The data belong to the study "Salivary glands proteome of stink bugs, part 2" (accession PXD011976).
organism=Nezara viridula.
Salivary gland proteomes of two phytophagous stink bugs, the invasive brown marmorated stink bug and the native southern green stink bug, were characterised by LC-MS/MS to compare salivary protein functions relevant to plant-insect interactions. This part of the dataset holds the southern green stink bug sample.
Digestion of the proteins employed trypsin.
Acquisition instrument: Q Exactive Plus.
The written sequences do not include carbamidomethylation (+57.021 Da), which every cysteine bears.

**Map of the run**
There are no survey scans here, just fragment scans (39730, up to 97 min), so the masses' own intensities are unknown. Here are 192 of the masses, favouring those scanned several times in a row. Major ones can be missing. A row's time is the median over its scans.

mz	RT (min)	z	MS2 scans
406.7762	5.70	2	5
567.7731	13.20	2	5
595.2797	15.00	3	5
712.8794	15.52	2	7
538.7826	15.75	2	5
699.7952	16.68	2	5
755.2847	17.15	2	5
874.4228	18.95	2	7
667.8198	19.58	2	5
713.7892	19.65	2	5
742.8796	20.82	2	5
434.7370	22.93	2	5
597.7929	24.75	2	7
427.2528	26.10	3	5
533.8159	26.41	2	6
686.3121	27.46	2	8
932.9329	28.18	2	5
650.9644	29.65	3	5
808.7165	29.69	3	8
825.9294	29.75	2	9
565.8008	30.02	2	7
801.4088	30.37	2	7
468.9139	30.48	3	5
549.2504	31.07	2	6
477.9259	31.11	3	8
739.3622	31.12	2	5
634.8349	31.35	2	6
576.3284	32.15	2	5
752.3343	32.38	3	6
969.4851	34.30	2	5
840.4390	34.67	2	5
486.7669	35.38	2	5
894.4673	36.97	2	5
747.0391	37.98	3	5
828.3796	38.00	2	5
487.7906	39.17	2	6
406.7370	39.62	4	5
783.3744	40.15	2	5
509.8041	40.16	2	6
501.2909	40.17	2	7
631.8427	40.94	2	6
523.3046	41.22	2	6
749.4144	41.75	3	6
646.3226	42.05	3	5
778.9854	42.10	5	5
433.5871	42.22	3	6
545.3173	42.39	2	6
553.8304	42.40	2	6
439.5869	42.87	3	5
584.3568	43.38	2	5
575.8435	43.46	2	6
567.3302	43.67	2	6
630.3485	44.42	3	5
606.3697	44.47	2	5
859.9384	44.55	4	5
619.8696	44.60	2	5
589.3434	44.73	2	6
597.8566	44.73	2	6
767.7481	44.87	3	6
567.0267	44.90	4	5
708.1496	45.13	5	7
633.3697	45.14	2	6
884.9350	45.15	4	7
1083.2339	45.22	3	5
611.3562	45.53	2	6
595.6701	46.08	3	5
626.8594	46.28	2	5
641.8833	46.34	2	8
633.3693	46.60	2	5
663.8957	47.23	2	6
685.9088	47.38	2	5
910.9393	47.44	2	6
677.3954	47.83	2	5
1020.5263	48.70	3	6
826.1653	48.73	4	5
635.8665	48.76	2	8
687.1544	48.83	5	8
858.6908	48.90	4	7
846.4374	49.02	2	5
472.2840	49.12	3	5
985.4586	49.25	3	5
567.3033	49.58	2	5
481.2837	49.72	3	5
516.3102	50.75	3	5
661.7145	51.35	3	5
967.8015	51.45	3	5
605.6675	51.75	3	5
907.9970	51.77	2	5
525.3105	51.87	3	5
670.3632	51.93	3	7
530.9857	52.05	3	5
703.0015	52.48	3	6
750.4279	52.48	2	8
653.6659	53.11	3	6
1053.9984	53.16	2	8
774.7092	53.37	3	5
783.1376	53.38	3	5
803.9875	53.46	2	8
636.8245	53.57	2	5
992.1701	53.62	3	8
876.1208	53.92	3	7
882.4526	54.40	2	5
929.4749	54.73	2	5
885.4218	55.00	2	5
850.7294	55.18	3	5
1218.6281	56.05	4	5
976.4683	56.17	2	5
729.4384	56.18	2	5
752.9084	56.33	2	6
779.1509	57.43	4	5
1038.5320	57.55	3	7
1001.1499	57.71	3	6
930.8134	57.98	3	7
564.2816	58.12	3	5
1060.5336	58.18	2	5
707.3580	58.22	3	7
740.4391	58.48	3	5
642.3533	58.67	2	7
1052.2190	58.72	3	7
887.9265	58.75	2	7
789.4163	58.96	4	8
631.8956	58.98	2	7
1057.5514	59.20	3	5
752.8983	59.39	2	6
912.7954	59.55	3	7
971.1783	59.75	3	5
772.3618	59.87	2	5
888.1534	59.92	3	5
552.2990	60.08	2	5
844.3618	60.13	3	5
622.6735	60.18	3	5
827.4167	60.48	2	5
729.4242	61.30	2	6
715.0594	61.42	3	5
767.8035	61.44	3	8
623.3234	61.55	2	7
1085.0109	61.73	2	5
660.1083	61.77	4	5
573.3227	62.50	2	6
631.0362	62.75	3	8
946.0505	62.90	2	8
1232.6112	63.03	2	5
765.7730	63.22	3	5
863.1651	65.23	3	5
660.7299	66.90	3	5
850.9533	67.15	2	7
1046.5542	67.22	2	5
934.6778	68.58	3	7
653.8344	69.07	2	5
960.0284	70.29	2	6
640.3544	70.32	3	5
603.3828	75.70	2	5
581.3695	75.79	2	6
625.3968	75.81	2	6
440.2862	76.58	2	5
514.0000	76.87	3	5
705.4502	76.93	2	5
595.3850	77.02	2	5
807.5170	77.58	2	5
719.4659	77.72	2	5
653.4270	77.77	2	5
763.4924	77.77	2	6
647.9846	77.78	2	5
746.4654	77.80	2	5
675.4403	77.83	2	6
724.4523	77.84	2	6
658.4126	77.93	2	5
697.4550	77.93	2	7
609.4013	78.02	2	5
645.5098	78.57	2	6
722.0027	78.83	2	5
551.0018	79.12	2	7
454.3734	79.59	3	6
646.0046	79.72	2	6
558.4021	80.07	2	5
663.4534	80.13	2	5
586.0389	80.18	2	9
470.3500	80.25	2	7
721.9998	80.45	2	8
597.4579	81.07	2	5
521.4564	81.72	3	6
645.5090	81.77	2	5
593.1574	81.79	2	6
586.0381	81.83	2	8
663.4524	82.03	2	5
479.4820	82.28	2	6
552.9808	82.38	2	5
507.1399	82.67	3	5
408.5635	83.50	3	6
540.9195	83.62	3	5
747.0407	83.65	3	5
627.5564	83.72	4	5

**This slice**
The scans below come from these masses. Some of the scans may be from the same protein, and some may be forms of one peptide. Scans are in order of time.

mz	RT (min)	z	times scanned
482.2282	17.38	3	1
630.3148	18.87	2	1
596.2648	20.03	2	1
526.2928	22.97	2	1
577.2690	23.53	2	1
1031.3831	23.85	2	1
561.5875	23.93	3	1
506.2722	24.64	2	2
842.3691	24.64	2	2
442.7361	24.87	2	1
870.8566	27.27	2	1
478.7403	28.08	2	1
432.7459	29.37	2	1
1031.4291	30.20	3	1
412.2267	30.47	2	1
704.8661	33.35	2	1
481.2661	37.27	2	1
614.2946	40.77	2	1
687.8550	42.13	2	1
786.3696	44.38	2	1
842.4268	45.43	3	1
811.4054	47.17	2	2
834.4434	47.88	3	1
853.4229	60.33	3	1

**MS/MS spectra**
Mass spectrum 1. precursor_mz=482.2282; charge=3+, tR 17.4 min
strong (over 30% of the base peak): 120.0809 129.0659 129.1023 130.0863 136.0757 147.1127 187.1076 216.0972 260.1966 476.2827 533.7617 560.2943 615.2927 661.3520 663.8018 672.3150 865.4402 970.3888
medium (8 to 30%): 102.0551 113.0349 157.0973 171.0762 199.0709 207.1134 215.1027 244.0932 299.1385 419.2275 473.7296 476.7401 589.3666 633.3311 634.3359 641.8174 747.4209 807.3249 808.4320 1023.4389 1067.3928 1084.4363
Rank 1: TNYNDRYEEIK
Match probability: 99%
Lower-ranked matches: none found
Protein: 60S ribosomal protein L7a (NEZAVI_LOCUS724, A0A9P0H139)
Annotated peaks: imm. E 102.0551; y1-H2O 129.1023; y1-NH3 130.0863; imm. Y 136.0757; y1 147.1127; b2-NH3 199.0709; b2 216.0972; y2 260.1966; y6 2+ 419.2275; y7 2+ 476.7401; y8 2+ 533.7617; y9 2+ 615.2927; y10-NH3 2+ 663.8018; y10 2+ 672.3150

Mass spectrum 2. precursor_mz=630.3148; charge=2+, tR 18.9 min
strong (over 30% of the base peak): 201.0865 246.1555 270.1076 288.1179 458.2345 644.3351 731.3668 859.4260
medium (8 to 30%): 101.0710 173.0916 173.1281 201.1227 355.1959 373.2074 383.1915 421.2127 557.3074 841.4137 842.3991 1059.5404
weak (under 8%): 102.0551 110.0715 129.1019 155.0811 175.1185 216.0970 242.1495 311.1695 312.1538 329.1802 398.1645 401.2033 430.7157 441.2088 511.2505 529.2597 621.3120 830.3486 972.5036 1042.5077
Rank 1: AESIQSSVPDAR
Match probability: 99%
Lower-ranked matches: none found
Protein: Nidogen (NEZAVI_LOCUS6249, A0A9P0H642)
Annotated peaks: imm. Q 101.0710; imm. E 102.0551; a2 173.0916; internal SI-CO 173.1281; y1 175.1185; b2 201.0865; internal SI 201.1227; internal QS 216.0970; internal IQ 242.1495; y2 246.1555; b3-H2O 270.1076; b3 288.1179; internal SIQ-H2O 311.1695; internal VPD 312.1538; internal SIQ 329.1802; a4 373.2074; b4-H2O 383.1915; b4 401.2033; y8-H2O 2+ 421.2127; y4-NH3 441.2088; y4 458.2345; b5-H2O 511.2505; b5 529.2597; y5 557.3074; precursor-H2O 2+ 621.3120; y6 644.3351; y7 731.3668; y8-H2O 841.4137; y8-NH3 842.3991; y8 859.4260; y9 972.5036; y10-NH3 1042.5077; y10 1059.5404

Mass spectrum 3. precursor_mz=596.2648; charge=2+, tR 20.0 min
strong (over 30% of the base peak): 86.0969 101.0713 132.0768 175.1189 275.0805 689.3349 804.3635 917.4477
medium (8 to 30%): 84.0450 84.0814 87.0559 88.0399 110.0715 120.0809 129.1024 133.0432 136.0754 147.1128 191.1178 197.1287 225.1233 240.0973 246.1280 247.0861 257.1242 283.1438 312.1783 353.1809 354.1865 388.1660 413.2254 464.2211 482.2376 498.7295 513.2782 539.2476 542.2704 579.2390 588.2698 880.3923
Rank 1: NCLDFETHR
Match probability: 99%
Lower-ranked matches: none found
Protein: Nidogen (NEZAVI_LOCUS6249, A0A9P0H642)
Annotated peaks: imm. E-H2O 84.0450; imm. L/I 86.0969; a1 87.0559; imm. D 88.0399; imm. H 110.0715; imm. F 120.0809; imm. C(cam) 133.0432; y1 175.1189; a2 247.0861; b2 275.0805; y2 312.1783; b3 388.1660; y3 413.2254; y8 2+ 539.2476; y4 542.2704; y5 689.3349; y6 804.3635; y7 917.4477

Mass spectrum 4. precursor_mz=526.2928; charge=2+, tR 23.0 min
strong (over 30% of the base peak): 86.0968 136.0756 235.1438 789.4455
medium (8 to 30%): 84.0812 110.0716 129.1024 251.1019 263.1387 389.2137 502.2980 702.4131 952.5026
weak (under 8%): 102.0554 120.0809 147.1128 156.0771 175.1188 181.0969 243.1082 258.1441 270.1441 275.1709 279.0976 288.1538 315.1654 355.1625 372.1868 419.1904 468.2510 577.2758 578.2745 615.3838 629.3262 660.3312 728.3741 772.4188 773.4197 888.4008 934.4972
Rank 1: VYSSILNQK
Match probability: 99%
Lower-ranked matches: none found
Protein: Nidogen (NEZAVI_LOCUS6249, A0A9P0H642)
Annotated peaks: imm. K-NH3 84.0812; imm. L/I 86.0968; y1-H2O 129.1024; imm. Y 136.0756; y1 147.1128; a2 235.1438; internal NQ 243.1082; internal YS 251.1019; y2-NH3 258.1441; b2 263.1387; internal SSI-H2O 270.1441; y2 275.1709; internal SSI 288.1538; y3-NH3 372.1868; y3 389.2137; b4-H2O 419.1904; y4 502.2980; y5 615.3838; y6 702.4131; y7-NH3 772.4188; y7 789.4455; y8-H2O 934.4972; y8 952.5026

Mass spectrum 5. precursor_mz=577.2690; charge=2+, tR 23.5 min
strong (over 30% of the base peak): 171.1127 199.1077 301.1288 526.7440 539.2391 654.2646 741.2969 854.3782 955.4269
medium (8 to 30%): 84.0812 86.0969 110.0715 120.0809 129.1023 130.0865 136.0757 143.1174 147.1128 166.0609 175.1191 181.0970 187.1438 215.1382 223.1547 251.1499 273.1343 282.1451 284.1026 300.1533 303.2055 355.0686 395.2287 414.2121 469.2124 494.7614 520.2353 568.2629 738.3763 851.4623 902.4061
Rank 1: TPTLSN(deam)GFCR
Match probability: 99%
Lower-ranked matches: none found
Protein: Nidogen (NEZAVI_LOCUS6249, A0A9P0H642)
Annotated peaks: imm. L/I 86.0969; imm. F 120.0809; a2 171.1127; y1 175.1191; b2-H2O 181.0970; internal TL-CO 187.1438; b2 199.1077; internal TL 215.1382; b3-H2O 282.1451; b3 300.1533; b4-H2O 395.2287; y8-H2O 2+ 469.2124; y9 2+ 526.7440; y4 539.2391; precursor-H2O 2+ 568.2629; y5 654.2646; y6 741.2969; y7 854.3782; y8 955.4269

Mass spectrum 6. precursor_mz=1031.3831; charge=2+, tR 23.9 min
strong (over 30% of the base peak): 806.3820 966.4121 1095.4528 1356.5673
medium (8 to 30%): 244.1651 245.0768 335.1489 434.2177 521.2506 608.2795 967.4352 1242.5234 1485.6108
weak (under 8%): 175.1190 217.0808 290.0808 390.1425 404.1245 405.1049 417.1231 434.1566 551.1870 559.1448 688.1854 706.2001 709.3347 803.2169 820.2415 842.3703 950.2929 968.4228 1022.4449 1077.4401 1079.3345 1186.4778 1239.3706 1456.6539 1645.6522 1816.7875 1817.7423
Rank 1: DEGDCENFECPTSSVCR
Match probability: 99%
Lower-ranked matches: none found
Protein: Nidogen (NEZAVI_LOCUS6249, A0A9P0H642)
Annotated peaks: y1 175.1190; a2 217.0808; b2 245.0768; internal CE 290.0808; y2 335.1489; internal CEN 404.1245; internal DCE 405.1049; b4 417.1231; y3 434.2177; y4 521.2506; b5-H2O 559.1448; y5 608.2795; b6-H2O 688.1854; b6 706.2001; y6 709.3347; b7-NH3 803.2169; y7 806.3820; b7 820.2415; y8 966.4121; y9-H2O 1077.4401; b9-NH3 1079.3345; y9 1095.4528; y10 1242.5234; y11 1356.5673; y12 1485.6108; y13 1645.6522

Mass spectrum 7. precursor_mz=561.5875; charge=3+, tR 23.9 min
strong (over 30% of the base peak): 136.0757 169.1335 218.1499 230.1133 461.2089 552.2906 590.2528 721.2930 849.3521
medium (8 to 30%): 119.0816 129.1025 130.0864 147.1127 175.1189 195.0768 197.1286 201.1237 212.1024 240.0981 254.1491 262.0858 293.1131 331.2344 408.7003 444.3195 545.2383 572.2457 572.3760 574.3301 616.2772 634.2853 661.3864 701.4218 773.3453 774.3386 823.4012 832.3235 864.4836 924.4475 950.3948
Rank 1: TCTSIAVTQMEGNDR
Match probability: 99%
Lower-ranked matches: none found
Protein: 60S ribosomal protein L7a (NEZAVI_LOCUS724, A0A9P0H139)
Annotated peaks: y1 175.1189; internal SI 201.1237; internal TQ-H2O 212.1024; internal TQ 230.1133; b2 262.0858; y4 461.2089; b5-H2O 545.2383; y5-H2O 572.2457; y5 590.2528; b6-H2O 616.2772; b6 634.2853; y6 721.2930; y7-NH3 832.3235; y7 849.3521; y8 950.3948

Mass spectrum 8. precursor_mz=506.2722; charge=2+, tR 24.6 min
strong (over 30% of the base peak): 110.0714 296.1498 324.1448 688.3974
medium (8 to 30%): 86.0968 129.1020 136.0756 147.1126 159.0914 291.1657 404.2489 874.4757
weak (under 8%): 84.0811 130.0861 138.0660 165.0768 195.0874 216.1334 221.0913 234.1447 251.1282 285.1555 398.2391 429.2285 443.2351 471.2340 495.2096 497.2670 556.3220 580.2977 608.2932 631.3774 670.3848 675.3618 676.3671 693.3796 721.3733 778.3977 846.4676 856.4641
Rank 1: HWGGGLLGSK
Match probability: 99%
Lower-ranked matches: none found
Protein: 60S ribosomal protein L7a (NEZAVI_LOCUS724, A0A9P0H139)
Annotated peaks: imm. K-NH3 84.0811; imm. L/I 86.0968; imm. H 110.0714; y1-H2O 129.1020; y1-NH3 130.0861; y1 147.1126; imm. W 159.0914; y2-H2O 216.1334; y2 234.1447; internal GGGL 285.1555; y3 291.1657; a2 296.1498; b2 324.1448; y4 404.2489; y9-NH3 2+ 429.2285; b5 495.2096; precursor-H2O 2+ 497.2670; a6 580.2977; b6 608.2932; y7 631.3774; y8-H2O 670.3848; y8 688.3974; a7 693.3796; b7 721.3733; b8 778.3977; y9-H2O 856.4641; y9 874.4757

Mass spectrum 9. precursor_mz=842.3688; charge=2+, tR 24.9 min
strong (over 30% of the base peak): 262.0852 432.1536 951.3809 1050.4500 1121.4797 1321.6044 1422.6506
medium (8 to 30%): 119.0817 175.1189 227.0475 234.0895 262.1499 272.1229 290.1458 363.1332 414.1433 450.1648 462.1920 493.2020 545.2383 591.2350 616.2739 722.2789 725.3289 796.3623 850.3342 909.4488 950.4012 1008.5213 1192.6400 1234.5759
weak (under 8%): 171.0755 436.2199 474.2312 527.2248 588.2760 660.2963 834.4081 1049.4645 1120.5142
Compared with scan 7, the neutral mass is about 0.98 Da heavier. Recurring here: scan 7's b2 and y1. Shifted by that mass: scan 7's y4 to 462.1920, y5 to 591.2350, y6 to 722.2789, y7 to 850.3342, y8 to 951.3809.
Rank 1: TCTSIAVTQMEGN(deam)DR
Match probability: 98%
Lower-ranked matches: none found
Protein: 60S ribosomal protein L7a (NEZAVI_LOCUS724, A0A9P0H139)
Annotated peaks: y1 175.1189; a2 234.0895; b2 262.0852; y2 290.1458; b3 363.1332; b4-H2O 432.1536; b4 450.1648; y4 462.1920; b5-H2O 545.2383; y5 591.2350; b6-H2O 616.2739; y6 722.2789; b8 834.4081; y7 850.3342; y8 951.3809; y9 1050.4500; y10 1121.4797; y11 1234.5759; y12 1321.6044; y13 1422.6506

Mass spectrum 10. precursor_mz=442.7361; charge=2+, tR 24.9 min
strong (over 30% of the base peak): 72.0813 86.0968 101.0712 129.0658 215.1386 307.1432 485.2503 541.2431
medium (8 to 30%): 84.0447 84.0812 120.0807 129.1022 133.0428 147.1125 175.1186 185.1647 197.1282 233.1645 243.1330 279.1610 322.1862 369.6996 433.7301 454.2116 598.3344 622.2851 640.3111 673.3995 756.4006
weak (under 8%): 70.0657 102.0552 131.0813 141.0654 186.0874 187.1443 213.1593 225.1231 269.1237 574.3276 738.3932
Rank 1: GAGTIYFR
Match probability: 99%
Lower-ranked matches: none found
Protein: Nidogen (NEZAVI_LOCUS6249, A0A9P0H642)
Annotated peaks: imm. L/I 86.0968; a2 101.0712; imm. F 120.0807; b2 129.0658; y1 175.1186; b3 186.0874; internal TI-CO 187.1443; internal TI-H2O 197.1282; internal TI 215.1386; b4-H2O 269.1237; y2 322.1862; y6-H2O 2+ 369.6996; precursor-H2O 2+ 433.7301; y3 485.2503; y4 598.3344; y6-H2O 738.3932; y6 756.4006

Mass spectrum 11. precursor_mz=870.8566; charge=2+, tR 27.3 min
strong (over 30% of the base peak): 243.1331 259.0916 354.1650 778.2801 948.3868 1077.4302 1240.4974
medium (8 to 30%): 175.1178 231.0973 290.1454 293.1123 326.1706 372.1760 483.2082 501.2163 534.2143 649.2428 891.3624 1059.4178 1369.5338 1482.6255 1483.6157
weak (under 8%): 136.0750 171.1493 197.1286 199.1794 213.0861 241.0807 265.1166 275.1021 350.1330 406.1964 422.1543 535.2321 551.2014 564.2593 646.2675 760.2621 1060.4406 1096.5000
Rank 1: EELEYEGIEDEDDR
Match probability: 99%
Lower-ranked matches: none found
Protein: RNA-binding protein 8A (NEZAVI_LOCUS14934, A0A9P0MX99)
Annotated peaks: imm. Y 136.0750; y1 175.1178; a2 231.0973; b2-H2O 241.0807; internal EL 243.1331; b2 259.0916; internal EY-CO 265.1166; internal EY-H2O 275.1021; y2 290.1454; internal EY 293.1123; internal YEG 350.1330; b3-H2O 354.1650; b3 372.1760; internal LEY 406.1964; internal EYE 422.1543; b4-H2O 483.2082; b4 501.2163; y4 534.2143; b5-H2O 646.2675; y5 649.2428; y6-H2O 760.2621; y6 778.2801; y7 891.3624; y8 948.3868; y9-H2O 1059.4178; y9 1077.4302; y10 1240.4974; y11 1369.5338; y12 1482.6255

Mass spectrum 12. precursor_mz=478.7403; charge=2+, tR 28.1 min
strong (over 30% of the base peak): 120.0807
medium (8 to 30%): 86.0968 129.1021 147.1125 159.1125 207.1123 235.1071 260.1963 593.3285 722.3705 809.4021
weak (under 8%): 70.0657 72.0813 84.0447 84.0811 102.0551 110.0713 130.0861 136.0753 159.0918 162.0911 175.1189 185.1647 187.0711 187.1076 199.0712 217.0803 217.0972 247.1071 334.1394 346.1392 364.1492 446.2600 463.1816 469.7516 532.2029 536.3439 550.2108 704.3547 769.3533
Rank 1: FSEFGEIK
Match probability: 99%
Lower-ranked matches: none found
Protein: RNA-binding protein 8A (NEZAVI_LOCUS14934, A0A9P0MX99)
Annotated peaks: imm. E-H2O 84.0447; imm. K-NH3 84.0811; imm. L/I 86.0968; imm. E 102.0551; imm. F 120.0807; y1-H2O 129.1021; y1-NH3 130.0861; y1 147.1125; internal GE 187.0711; internal SE-H2O 199.0712; a2 207.1123; internal SE 217.0803; b2-H2O 217.0972; b2 235.1071; y2 260.1963; internal EFG 334.1394; b3-H2O 346.1392; b3 364.1492; y4 446.2600; internal EFGE 463.1816; y5 593.3285; y6-H2O 704.3547; y6 722.3705; y7 809.4021

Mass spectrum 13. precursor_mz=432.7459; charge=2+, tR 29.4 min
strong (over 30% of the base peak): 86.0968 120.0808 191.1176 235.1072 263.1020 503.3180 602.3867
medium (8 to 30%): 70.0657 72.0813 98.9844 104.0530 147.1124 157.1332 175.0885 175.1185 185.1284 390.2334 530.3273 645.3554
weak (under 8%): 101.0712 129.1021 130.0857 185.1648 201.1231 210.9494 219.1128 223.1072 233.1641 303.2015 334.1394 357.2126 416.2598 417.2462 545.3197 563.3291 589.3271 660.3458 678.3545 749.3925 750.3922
Rank 1: DFVISGVK
Match probability: 99%
Lower-ranked matches: none found
Protein: Nidogen (NEZAVI_LOCUS6249, A0A9P0H642)
Annotated peaks: imm. V 72.0813; imm. L/I 86.0968; imm. F 120.0808; y1-H2O 129.1021; y1-NH3 130.0857; y1 147.1124; internal IS 201.1231; a2 235.1072; b2 263.1020; y3 303.2015; internal VISG 357.2126; y4 390.2334; y5 503.3180; y6 602.3867

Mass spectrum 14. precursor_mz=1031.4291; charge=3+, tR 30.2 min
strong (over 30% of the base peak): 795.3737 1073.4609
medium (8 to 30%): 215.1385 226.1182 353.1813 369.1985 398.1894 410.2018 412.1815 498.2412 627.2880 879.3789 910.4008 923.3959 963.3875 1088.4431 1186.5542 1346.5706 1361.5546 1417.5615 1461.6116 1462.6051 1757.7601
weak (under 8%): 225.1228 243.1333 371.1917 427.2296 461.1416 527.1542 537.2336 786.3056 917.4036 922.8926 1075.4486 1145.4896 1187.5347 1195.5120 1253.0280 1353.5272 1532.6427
Rank 1: EIQGCDTLGNCSPQADCIYDPAEEGHR
Match probability: 99%
Lower-ranked matches: none found
Protein: Nidogen (NEZAVI_LOCUS6249, A0A9P0H642)
Annotated peaks: a2 215.1385; b2-H2O 225.1228; internal PQ 226.1182; b2 243.1333; b3-H2O 353.1813; y3 369.1985; b3 371.1917; y7 2+ 398.1894; b4-H2O 410.2018; internal PQAD 412.1815; internal QGCD 461.1416; y4 498.2412; y9 2+ 537.2336; y5 627.2880; b7-H2O 786.3056; y7 795.3737; y15 2+ 879.3789; y8 910.4008; b8 917.4036; y16 2+ 922.8926; y16 2+ 13C 923.3959; y9 1073.4609; y19 2+ 1088.4431; y10 1186.5542; y21 2+ 1195.5120; y22 2+ 1253.0280; y11 1346.5706; y24 2+ 1361.5546; y12 1461.6116; y12 13C 1462.6051; y13 1532.6427; y15 1757.7601

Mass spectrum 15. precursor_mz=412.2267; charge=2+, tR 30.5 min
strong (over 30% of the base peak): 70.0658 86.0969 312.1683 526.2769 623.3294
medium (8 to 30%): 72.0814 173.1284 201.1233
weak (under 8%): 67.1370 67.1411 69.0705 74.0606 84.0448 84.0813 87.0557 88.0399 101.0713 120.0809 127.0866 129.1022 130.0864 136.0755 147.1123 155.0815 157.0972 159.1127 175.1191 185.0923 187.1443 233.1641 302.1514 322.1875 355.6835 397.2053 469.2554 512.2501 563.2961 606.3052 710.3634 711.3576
Rank 1: ISPGFFR
Match probability: 99%
Lower-ranked matches: none found
Protein: Nidogen (NEZAVI_LOCUS6249, A0A9P0H642)
Annotated peaks: imm. P 70.0658; imm. L/I 86.0969; imm. F 120.0809; internal PG-CO 127.0866; internal PG 155.0815; internal SP-CO 157.0972; a2 173.1284; y1 175.1191; internal SP 185.0923; b2 201.1233; internal PGF 302.1514; y5 2+ 312.1683; y2 322.1875; y6 2+ 355.6835; y3 469.2554; y4 526.2769; y5-NH3 606.3052; y5 623.3294; y6 710.3634

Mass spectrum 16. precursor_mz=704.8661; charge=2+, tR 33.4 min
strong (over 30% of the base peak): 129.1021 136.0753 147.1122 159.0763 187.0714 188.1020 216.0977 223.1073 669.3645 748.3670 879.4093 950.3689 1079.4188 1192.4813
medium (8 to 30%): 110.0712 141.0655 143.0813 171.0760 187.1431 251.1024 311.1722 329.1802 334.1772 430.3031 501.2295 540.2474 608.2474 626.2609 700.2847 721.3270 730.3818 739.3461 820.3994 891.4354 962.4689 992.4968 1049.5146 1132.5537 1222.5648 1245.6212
Rank 1: LYGLAAVTSTCPR
Match probability: 90%
Lower-ranked matches: none found
Protein: Nidogen (NEZAVI_LOCUS6249, A0A9P0H642)
Annotated peaks: imm. Y 136.0753; b3 334.1772; y6 721.3270; y7 820.3994; y8 891.4354; y9 962.4689

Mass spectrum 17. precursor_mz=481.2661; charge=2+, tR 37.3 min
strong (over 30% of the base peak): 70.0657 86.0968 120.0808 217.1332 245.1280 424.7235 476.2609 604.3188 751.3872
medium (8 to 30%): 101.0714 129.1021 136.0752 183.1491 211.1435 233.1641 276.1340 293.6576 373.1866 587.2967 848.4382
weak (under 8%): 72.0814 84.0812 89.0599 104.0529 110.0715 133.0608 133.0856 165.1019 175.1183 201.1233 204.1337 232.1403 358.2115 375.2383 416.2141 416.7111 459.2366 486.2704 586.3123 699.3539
Rank 1: LPFQPFGR
Match probability: 99%
Lower-ranked matches: none found
Protein: Nidogen (NEZAVI_LOCUS6249, A0A9P0H642)
Annotated peaks: imm. P 70.0657; imm. L/I 86.0968; imm. Q 101.0714; imm. F 120.0808; y1 175.1183; a2 183.1491; b2 211.1435; internal PF-CO 217.1332; y2 232.1403; internal PF 245.1280; internal FQ 276.1340; b3 358.2115; internal PFQ 373.1866; y7-NH3 2+ 416.2141; y7 2+ 424.7235; y4-NH3 459.2366; y4 476.2609; b4 486.2704; y5-NH3 587.2967; y5 604.3188; y6 751.3872; y7 848.4382

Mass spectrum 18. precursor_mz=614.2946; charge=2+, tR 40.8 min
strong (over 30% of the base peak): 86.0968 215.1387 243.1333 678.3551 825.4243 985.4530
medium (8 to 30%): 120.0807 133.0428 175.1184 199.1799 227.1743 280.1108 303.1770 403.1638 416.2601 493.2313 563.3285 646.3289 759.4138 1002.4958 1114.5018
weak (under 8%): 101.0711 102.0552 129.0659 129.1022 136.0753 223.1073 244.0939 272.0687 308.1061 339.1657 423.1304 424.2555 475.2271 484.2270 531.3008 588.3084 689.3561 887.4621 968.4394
Rank 1: IECFDFLQR
Match probability: 99%
Lower-ranked matches: none found
Protein: Nidogen (NEZAVI_LOCUS6249, A0A9P0H642)
Annotated peaks: imm. L/I 86.0968; imm. Q 101.0711; imm. E 102.0552; imm. F 120.0807; imm. C(cam) 133.0428; y1 175.1184; a2 215.1387; b2 243.1333; internal CF-CO 280.1108; y2 303.1770; internal CF 308.1061; b3 403.1638; y3 416.2601; internal CFD 423.1304; y7-H2O 2+ 484.2270; y7 2+ 493.2313; y4 563.3285; y5 678.3551; y6 825.4243; y7 985.4530; y8 1114.5018

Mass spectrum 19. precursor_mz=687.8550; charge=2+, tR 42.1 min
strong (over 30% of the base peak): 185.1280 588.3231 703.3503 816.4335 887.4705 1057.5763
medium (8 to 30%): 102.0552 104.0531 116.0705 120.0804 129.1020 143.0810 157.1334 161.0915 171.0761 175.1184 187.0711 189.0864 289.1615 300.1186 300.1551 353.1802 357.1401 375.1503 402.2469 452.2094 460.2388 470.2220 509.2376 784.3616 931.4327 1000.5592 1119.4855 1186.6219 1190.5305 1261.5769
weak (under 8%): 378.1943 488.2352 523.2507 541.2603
Rank 1: STEGLAIDWINR
Match probability: 99%
Lower-ranked matches: none found
Protein: Nidogen (NEZAVI_LOCUS6249, A0A9P0H642)
Annotated peaks: imm. E 102.0552; a2 161.0915; b2-H2O 171.0761; y1 175.1184; internal EG 187.0711; b2 189.0864; y2 289.1615; b3-H2O 300.1186; internal EGL 300.1551; b4-H2O 357.1401; b4 375.1503; y3 402.2469; a5 460.2388; b5-H2O 470.2220; b5 488.2352; b6-H2O 541.2603; y4 588.3231; y5 703.3503; y6 816.4335; y7 887.4705; y8 1000.5592; y9 1057.5763; y10 1186.6219
Apparently also in the isolation window: IAAGMFFQMGSSK, charge 2, m/z 687.83; its peaks: b2 185.1280; y4 378.1943; y5 509.2376; y7 784.3616; y8 931.4327; y11 1190.5305

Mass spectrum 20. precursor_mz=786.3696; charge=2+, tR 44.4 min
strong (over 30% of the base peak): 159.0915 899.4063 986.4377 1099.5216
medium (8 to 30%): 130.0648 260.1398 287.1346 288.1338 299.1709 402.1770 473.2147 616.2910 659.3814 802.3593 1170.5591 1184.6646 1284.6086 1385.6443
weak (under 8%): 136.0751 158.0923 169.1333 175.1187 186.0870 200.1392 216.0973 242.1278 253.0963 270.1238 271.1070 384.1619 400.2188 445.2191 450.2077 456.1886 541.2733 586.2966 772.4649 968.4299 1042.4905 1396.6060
Rank 1: WTNALSPGEYMFR
Match probability: 99%
Lower-ranked matches: none found
Protein: Nidogen (NEZAVI_LOCUS6249, A0A9P0H642)
Annotated peaks: imm. Y 136.0751; y1-NH3 158.0923; imm. W 159.0915; y1 175.1187; internal NA 186.0870; internal TN 216.0973; a2 260.1398; b2-H2O 270.1238; internal TNA 287.1346; b2 288.1338; internal NAL 299.1709; b3-H2O 384.1619; internal TNAL 400.2188; b3 402.1770; a4 445.2191; y7 2+ 450.2077; b4-NH3 456.1886; b4 473.2147; b5 586.2966; y4 616.2910; y6 802.3593; y7 899.4063; y8-H2O 968.4299; y8 986.4377; y9 1099.5216; y10 1170.5591; y11 1284.6086; y12 1385.6443

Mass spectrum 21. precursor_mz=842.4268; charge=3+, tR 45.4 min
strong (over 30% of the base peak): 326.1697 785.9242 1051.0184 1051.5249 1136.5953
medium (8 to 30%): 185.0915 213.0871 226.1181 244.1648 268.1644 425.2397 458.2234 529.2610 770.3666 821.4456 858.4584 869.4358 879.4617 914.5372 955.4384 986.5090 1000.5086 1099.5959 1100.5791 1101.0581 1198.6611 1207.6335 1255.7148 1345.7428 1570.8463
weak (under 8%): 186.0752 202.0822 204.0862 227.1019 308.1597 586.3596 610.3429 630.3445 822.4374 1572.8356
Rank 1: DPLVTDQDAPQFVLQEVEEKPK
Match probability: 99%
Lower-ranked matches: none found
Protein: Protein LTV1 homolog (NEZAVI_LOCUS15735, A0A9P0MZI2)
Annotated peaks: a2 185.0915; b2 213.0871; internal PQ 226.1181; y2 244.1648; b3-H2O 308.1597; b3 326.1697; b4 425.2397; y5 630.3445; y13 2+ 785.9242; y14 2+ 821.4456; y7 858.4584; b9 955.4384; y8 986.5090; y17 2+ 1000.5086; y18 2+ 1051.0184; y18 2+ 13C 1051.5249; y9 1099.5959; y19 2+ 1100.5791; y10 1198.6611; y11 1345.7428; y13 1570.8463

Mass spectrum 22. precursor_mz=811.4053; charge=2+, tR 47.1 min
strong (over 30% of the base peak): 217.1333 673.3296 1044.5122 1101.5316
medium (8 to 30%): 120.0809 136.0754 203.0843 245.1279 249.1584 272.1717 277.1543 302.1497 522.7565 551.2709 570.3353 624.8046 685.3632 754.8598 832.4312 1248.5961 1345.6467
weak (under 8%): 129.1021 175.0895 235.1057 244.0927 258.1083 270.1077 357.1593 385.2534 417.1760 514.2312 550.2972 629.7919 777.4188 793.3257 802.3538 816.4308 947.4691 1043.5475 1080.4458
Rank 1: LYPFGPDFDGQLPR
Match probability: 99%
Lower-ranked matches: none found
Protein: Nidogen (NEZAVI_LOCUS6249, A0A9P0H642)
Annotated peaks: imm. F 120.0809; imm. Y 136.0754; internal PF-CO 217.1333; internal PF 245.1279; a2 249.1584; internal GPD 270.1077; y2 272.1717; b2 277.1543; internal PFG 302.1497; y3 385.2534; internal FGPD 417.1760; internal PFGPD 514.2312; y9 2+ 522.7565; y10 2+ 551.2709; y5 570.3353; y11 2+ 624.8046; y12 2+ 673.3296; y6 685.3632; y13 2+ 754.8598; y7 832.4312; y8 947.4691; y9 1044.5122; y10 1101.5316; y11 1248.5961; y12 1345.6467

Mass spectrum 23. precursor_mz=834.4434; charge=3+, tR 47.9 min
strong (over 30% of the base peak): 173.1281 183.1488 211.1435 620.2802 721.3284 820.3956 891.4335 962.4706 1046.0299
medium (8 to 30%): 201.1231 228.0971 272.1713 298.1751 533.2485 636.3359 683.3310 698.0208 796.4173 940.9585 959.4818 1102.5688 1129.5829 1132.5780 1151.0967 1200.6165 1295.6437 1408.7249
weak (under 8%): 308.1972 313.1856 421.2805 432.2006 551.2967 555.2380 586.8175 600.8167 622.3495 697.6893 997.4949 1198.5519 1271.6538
Against scan 16, the neutral mass is about 1092.59 Da heavier. Shared peaks include scan 16's y6, y7, y8 and y9.
Rank 1: SIPLPIGGDDKLYGLAAVTSTCPR
Match probability: 99%
Lower-ranked matches: none found
Protein: Nidogen (NEZAVI_LOCUS6249, A0A9P0H642)
Annotated peaks: a2 173.1281; internal IP-CO 183.1488; b2 201.1231; internal IP 211.1435; y2 272.1713; b3 298.1751; internal PLP 308.1972; internal GLAA 313.1856; internal IPLP 421.2805; y3 432.2006; y4 533.2485; internal PIGGDD 555.2380; y5 620.2802; y6 721.3284; y7 820.3956; y8 891.4335; y18 2+ 940.9585; y9 962.4706; y19 2+ 997.4949; y20 2+ 1046.0299; y21 2+ 1102.5688; y11 1132.5780; y22 2+ 1151.0967; y12 1295.6437; y13 1408.7249

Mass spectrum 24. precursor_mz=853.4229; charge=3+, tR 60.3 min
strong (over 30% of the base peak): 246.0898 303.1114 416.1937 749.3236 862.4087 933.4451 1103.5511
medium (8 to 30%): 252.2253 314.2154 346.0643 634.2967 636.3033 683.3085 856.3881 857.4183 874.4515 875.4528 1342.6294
Rank 1: NMGIPIQMSGNQAIGIAIDCLEGR
Match probability: 90%
Lower-ranked matches: none found
Protein: Nidogen (NEZAVI_LOCUS6249, A0A9P0H642)
Annotated peaks: b2 246.0898; b3 303.1114; b4 416.1937; y5 634.2967; y6 749.3236; y7 862.4087; y8 933.4451; y10 1103.5511; b13 1342.6294

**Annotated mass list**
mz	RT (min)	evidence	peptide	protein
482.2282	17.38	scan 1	TNYNDRYEEIK	60S ribosomal protein L7a (A0A9P0H139)
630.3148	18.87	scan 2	AESIQSSVPDAR	Nidogen (A0A9P0H642)
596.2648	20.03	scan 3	NCLDFETHR	Nidogen (A0A9P0H642)
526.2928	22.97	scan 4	VYSSILNQK	Nidogen (A0A9P0H642)
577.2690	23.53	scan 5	TPTLSN(deam)GFCR	Nidogen (A0A9P0H642)
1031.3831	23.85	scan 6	DEGDCENFECPTSSVCR	Nidogen (A0A9P0H642)
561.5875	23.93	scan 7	TCTSIAVTQMEGNDR	60S ribosomal protein L7a (A0A9P0H139)
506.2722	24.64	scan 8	HWGGGLLGSK	60S ribosomal protein L7a (A0A9P0H139)
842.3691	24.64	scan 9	TCTSIAVTQMEGN(deam)DR	60S ribosomal protein L7a (A0A9P0H139)
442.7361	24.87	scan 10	GAGTIYFR	Nidogen (A0A9P0H642)
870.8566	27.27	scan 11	EELEYEGIEDEDDR	RNA-binding protein 8A (A0A9P0MX99)
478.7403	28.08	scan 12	FSEFGEIK	RNA-binding protein 8A (A0A9P0MX99)
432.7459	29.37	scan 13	DFVISGVK	Nidogen (A0A9P0H642)
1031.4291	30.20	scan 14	EIQGCDTLGNCSPQADCIYDPAEEGHR	Nidogen (A0A9P0H642)
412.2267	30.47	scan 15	ISPGFFR	Nidogen (A0A9P0H642)
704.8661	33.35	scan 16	LYGLAAVTSTCPR	Nidogen (A0A9P0H642)
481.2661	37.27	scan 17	LPFQPFGR	Nidogen (A0A9P0H642)
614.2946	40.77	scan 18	IECFDFLQR	Nidogen (A0A9P0H642)
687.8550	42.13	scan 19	STEGLAIDWINR	Nidogen (A0A9P0H642)
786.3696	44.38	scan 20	WTNALSPGEYMFR	Nidogen (A0A9P0H642)
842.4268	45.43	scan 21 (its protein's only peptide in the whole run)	DPLVTDQDAPQFVLQEVEEKPK	Protein LTV1 homolog (A0A9P0MZI2) (rests on one peptide)
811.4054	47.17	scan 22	LYPFGPDFDGQLPR	Nidogen (A0A9P0H642)
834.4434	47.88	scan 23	SIPLPIGGDDKLYGLAAVTSTCPR	Nidogen (A0A9P0H642)
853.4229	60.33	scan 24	NMGIPIQMSGNQAIGIAIDCLEGR	Nidogen (A0A9P0H642)

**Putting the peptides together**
- Scans 1, 7, 8 and 9: 3 peptides of 60S ribosomal protein L7a (NEZAVI_LOCUS724, A0A9P0H139). These scans cover residues 200-214, 226-236 and 238-247 of its 268 residues.
- Scans 2, 3, 4, 5, 6, 10, 13, 14, 15, 16, 17, 18, 19, 20, 22, 23 and 24: 17 peptides of Nidogen (NEZAVI_LOCUS6249, A0A9P0H642). These scans cover residues 27-40, 104-111, 189-200, 229-241, 306-314, 451-457, 623-632, 702-718, 948-974, 1053-1093, 1106-1125, 1226-1234 and 1279-1302 of its 1303 residues.
- Scans 11 and 12: 2 peptides of RNA-binding protein 8A (NEZAVI_LOCUS14934, A0A9P0MX99). These scans cover residues 49-62 and 93-100 of its 165 residues.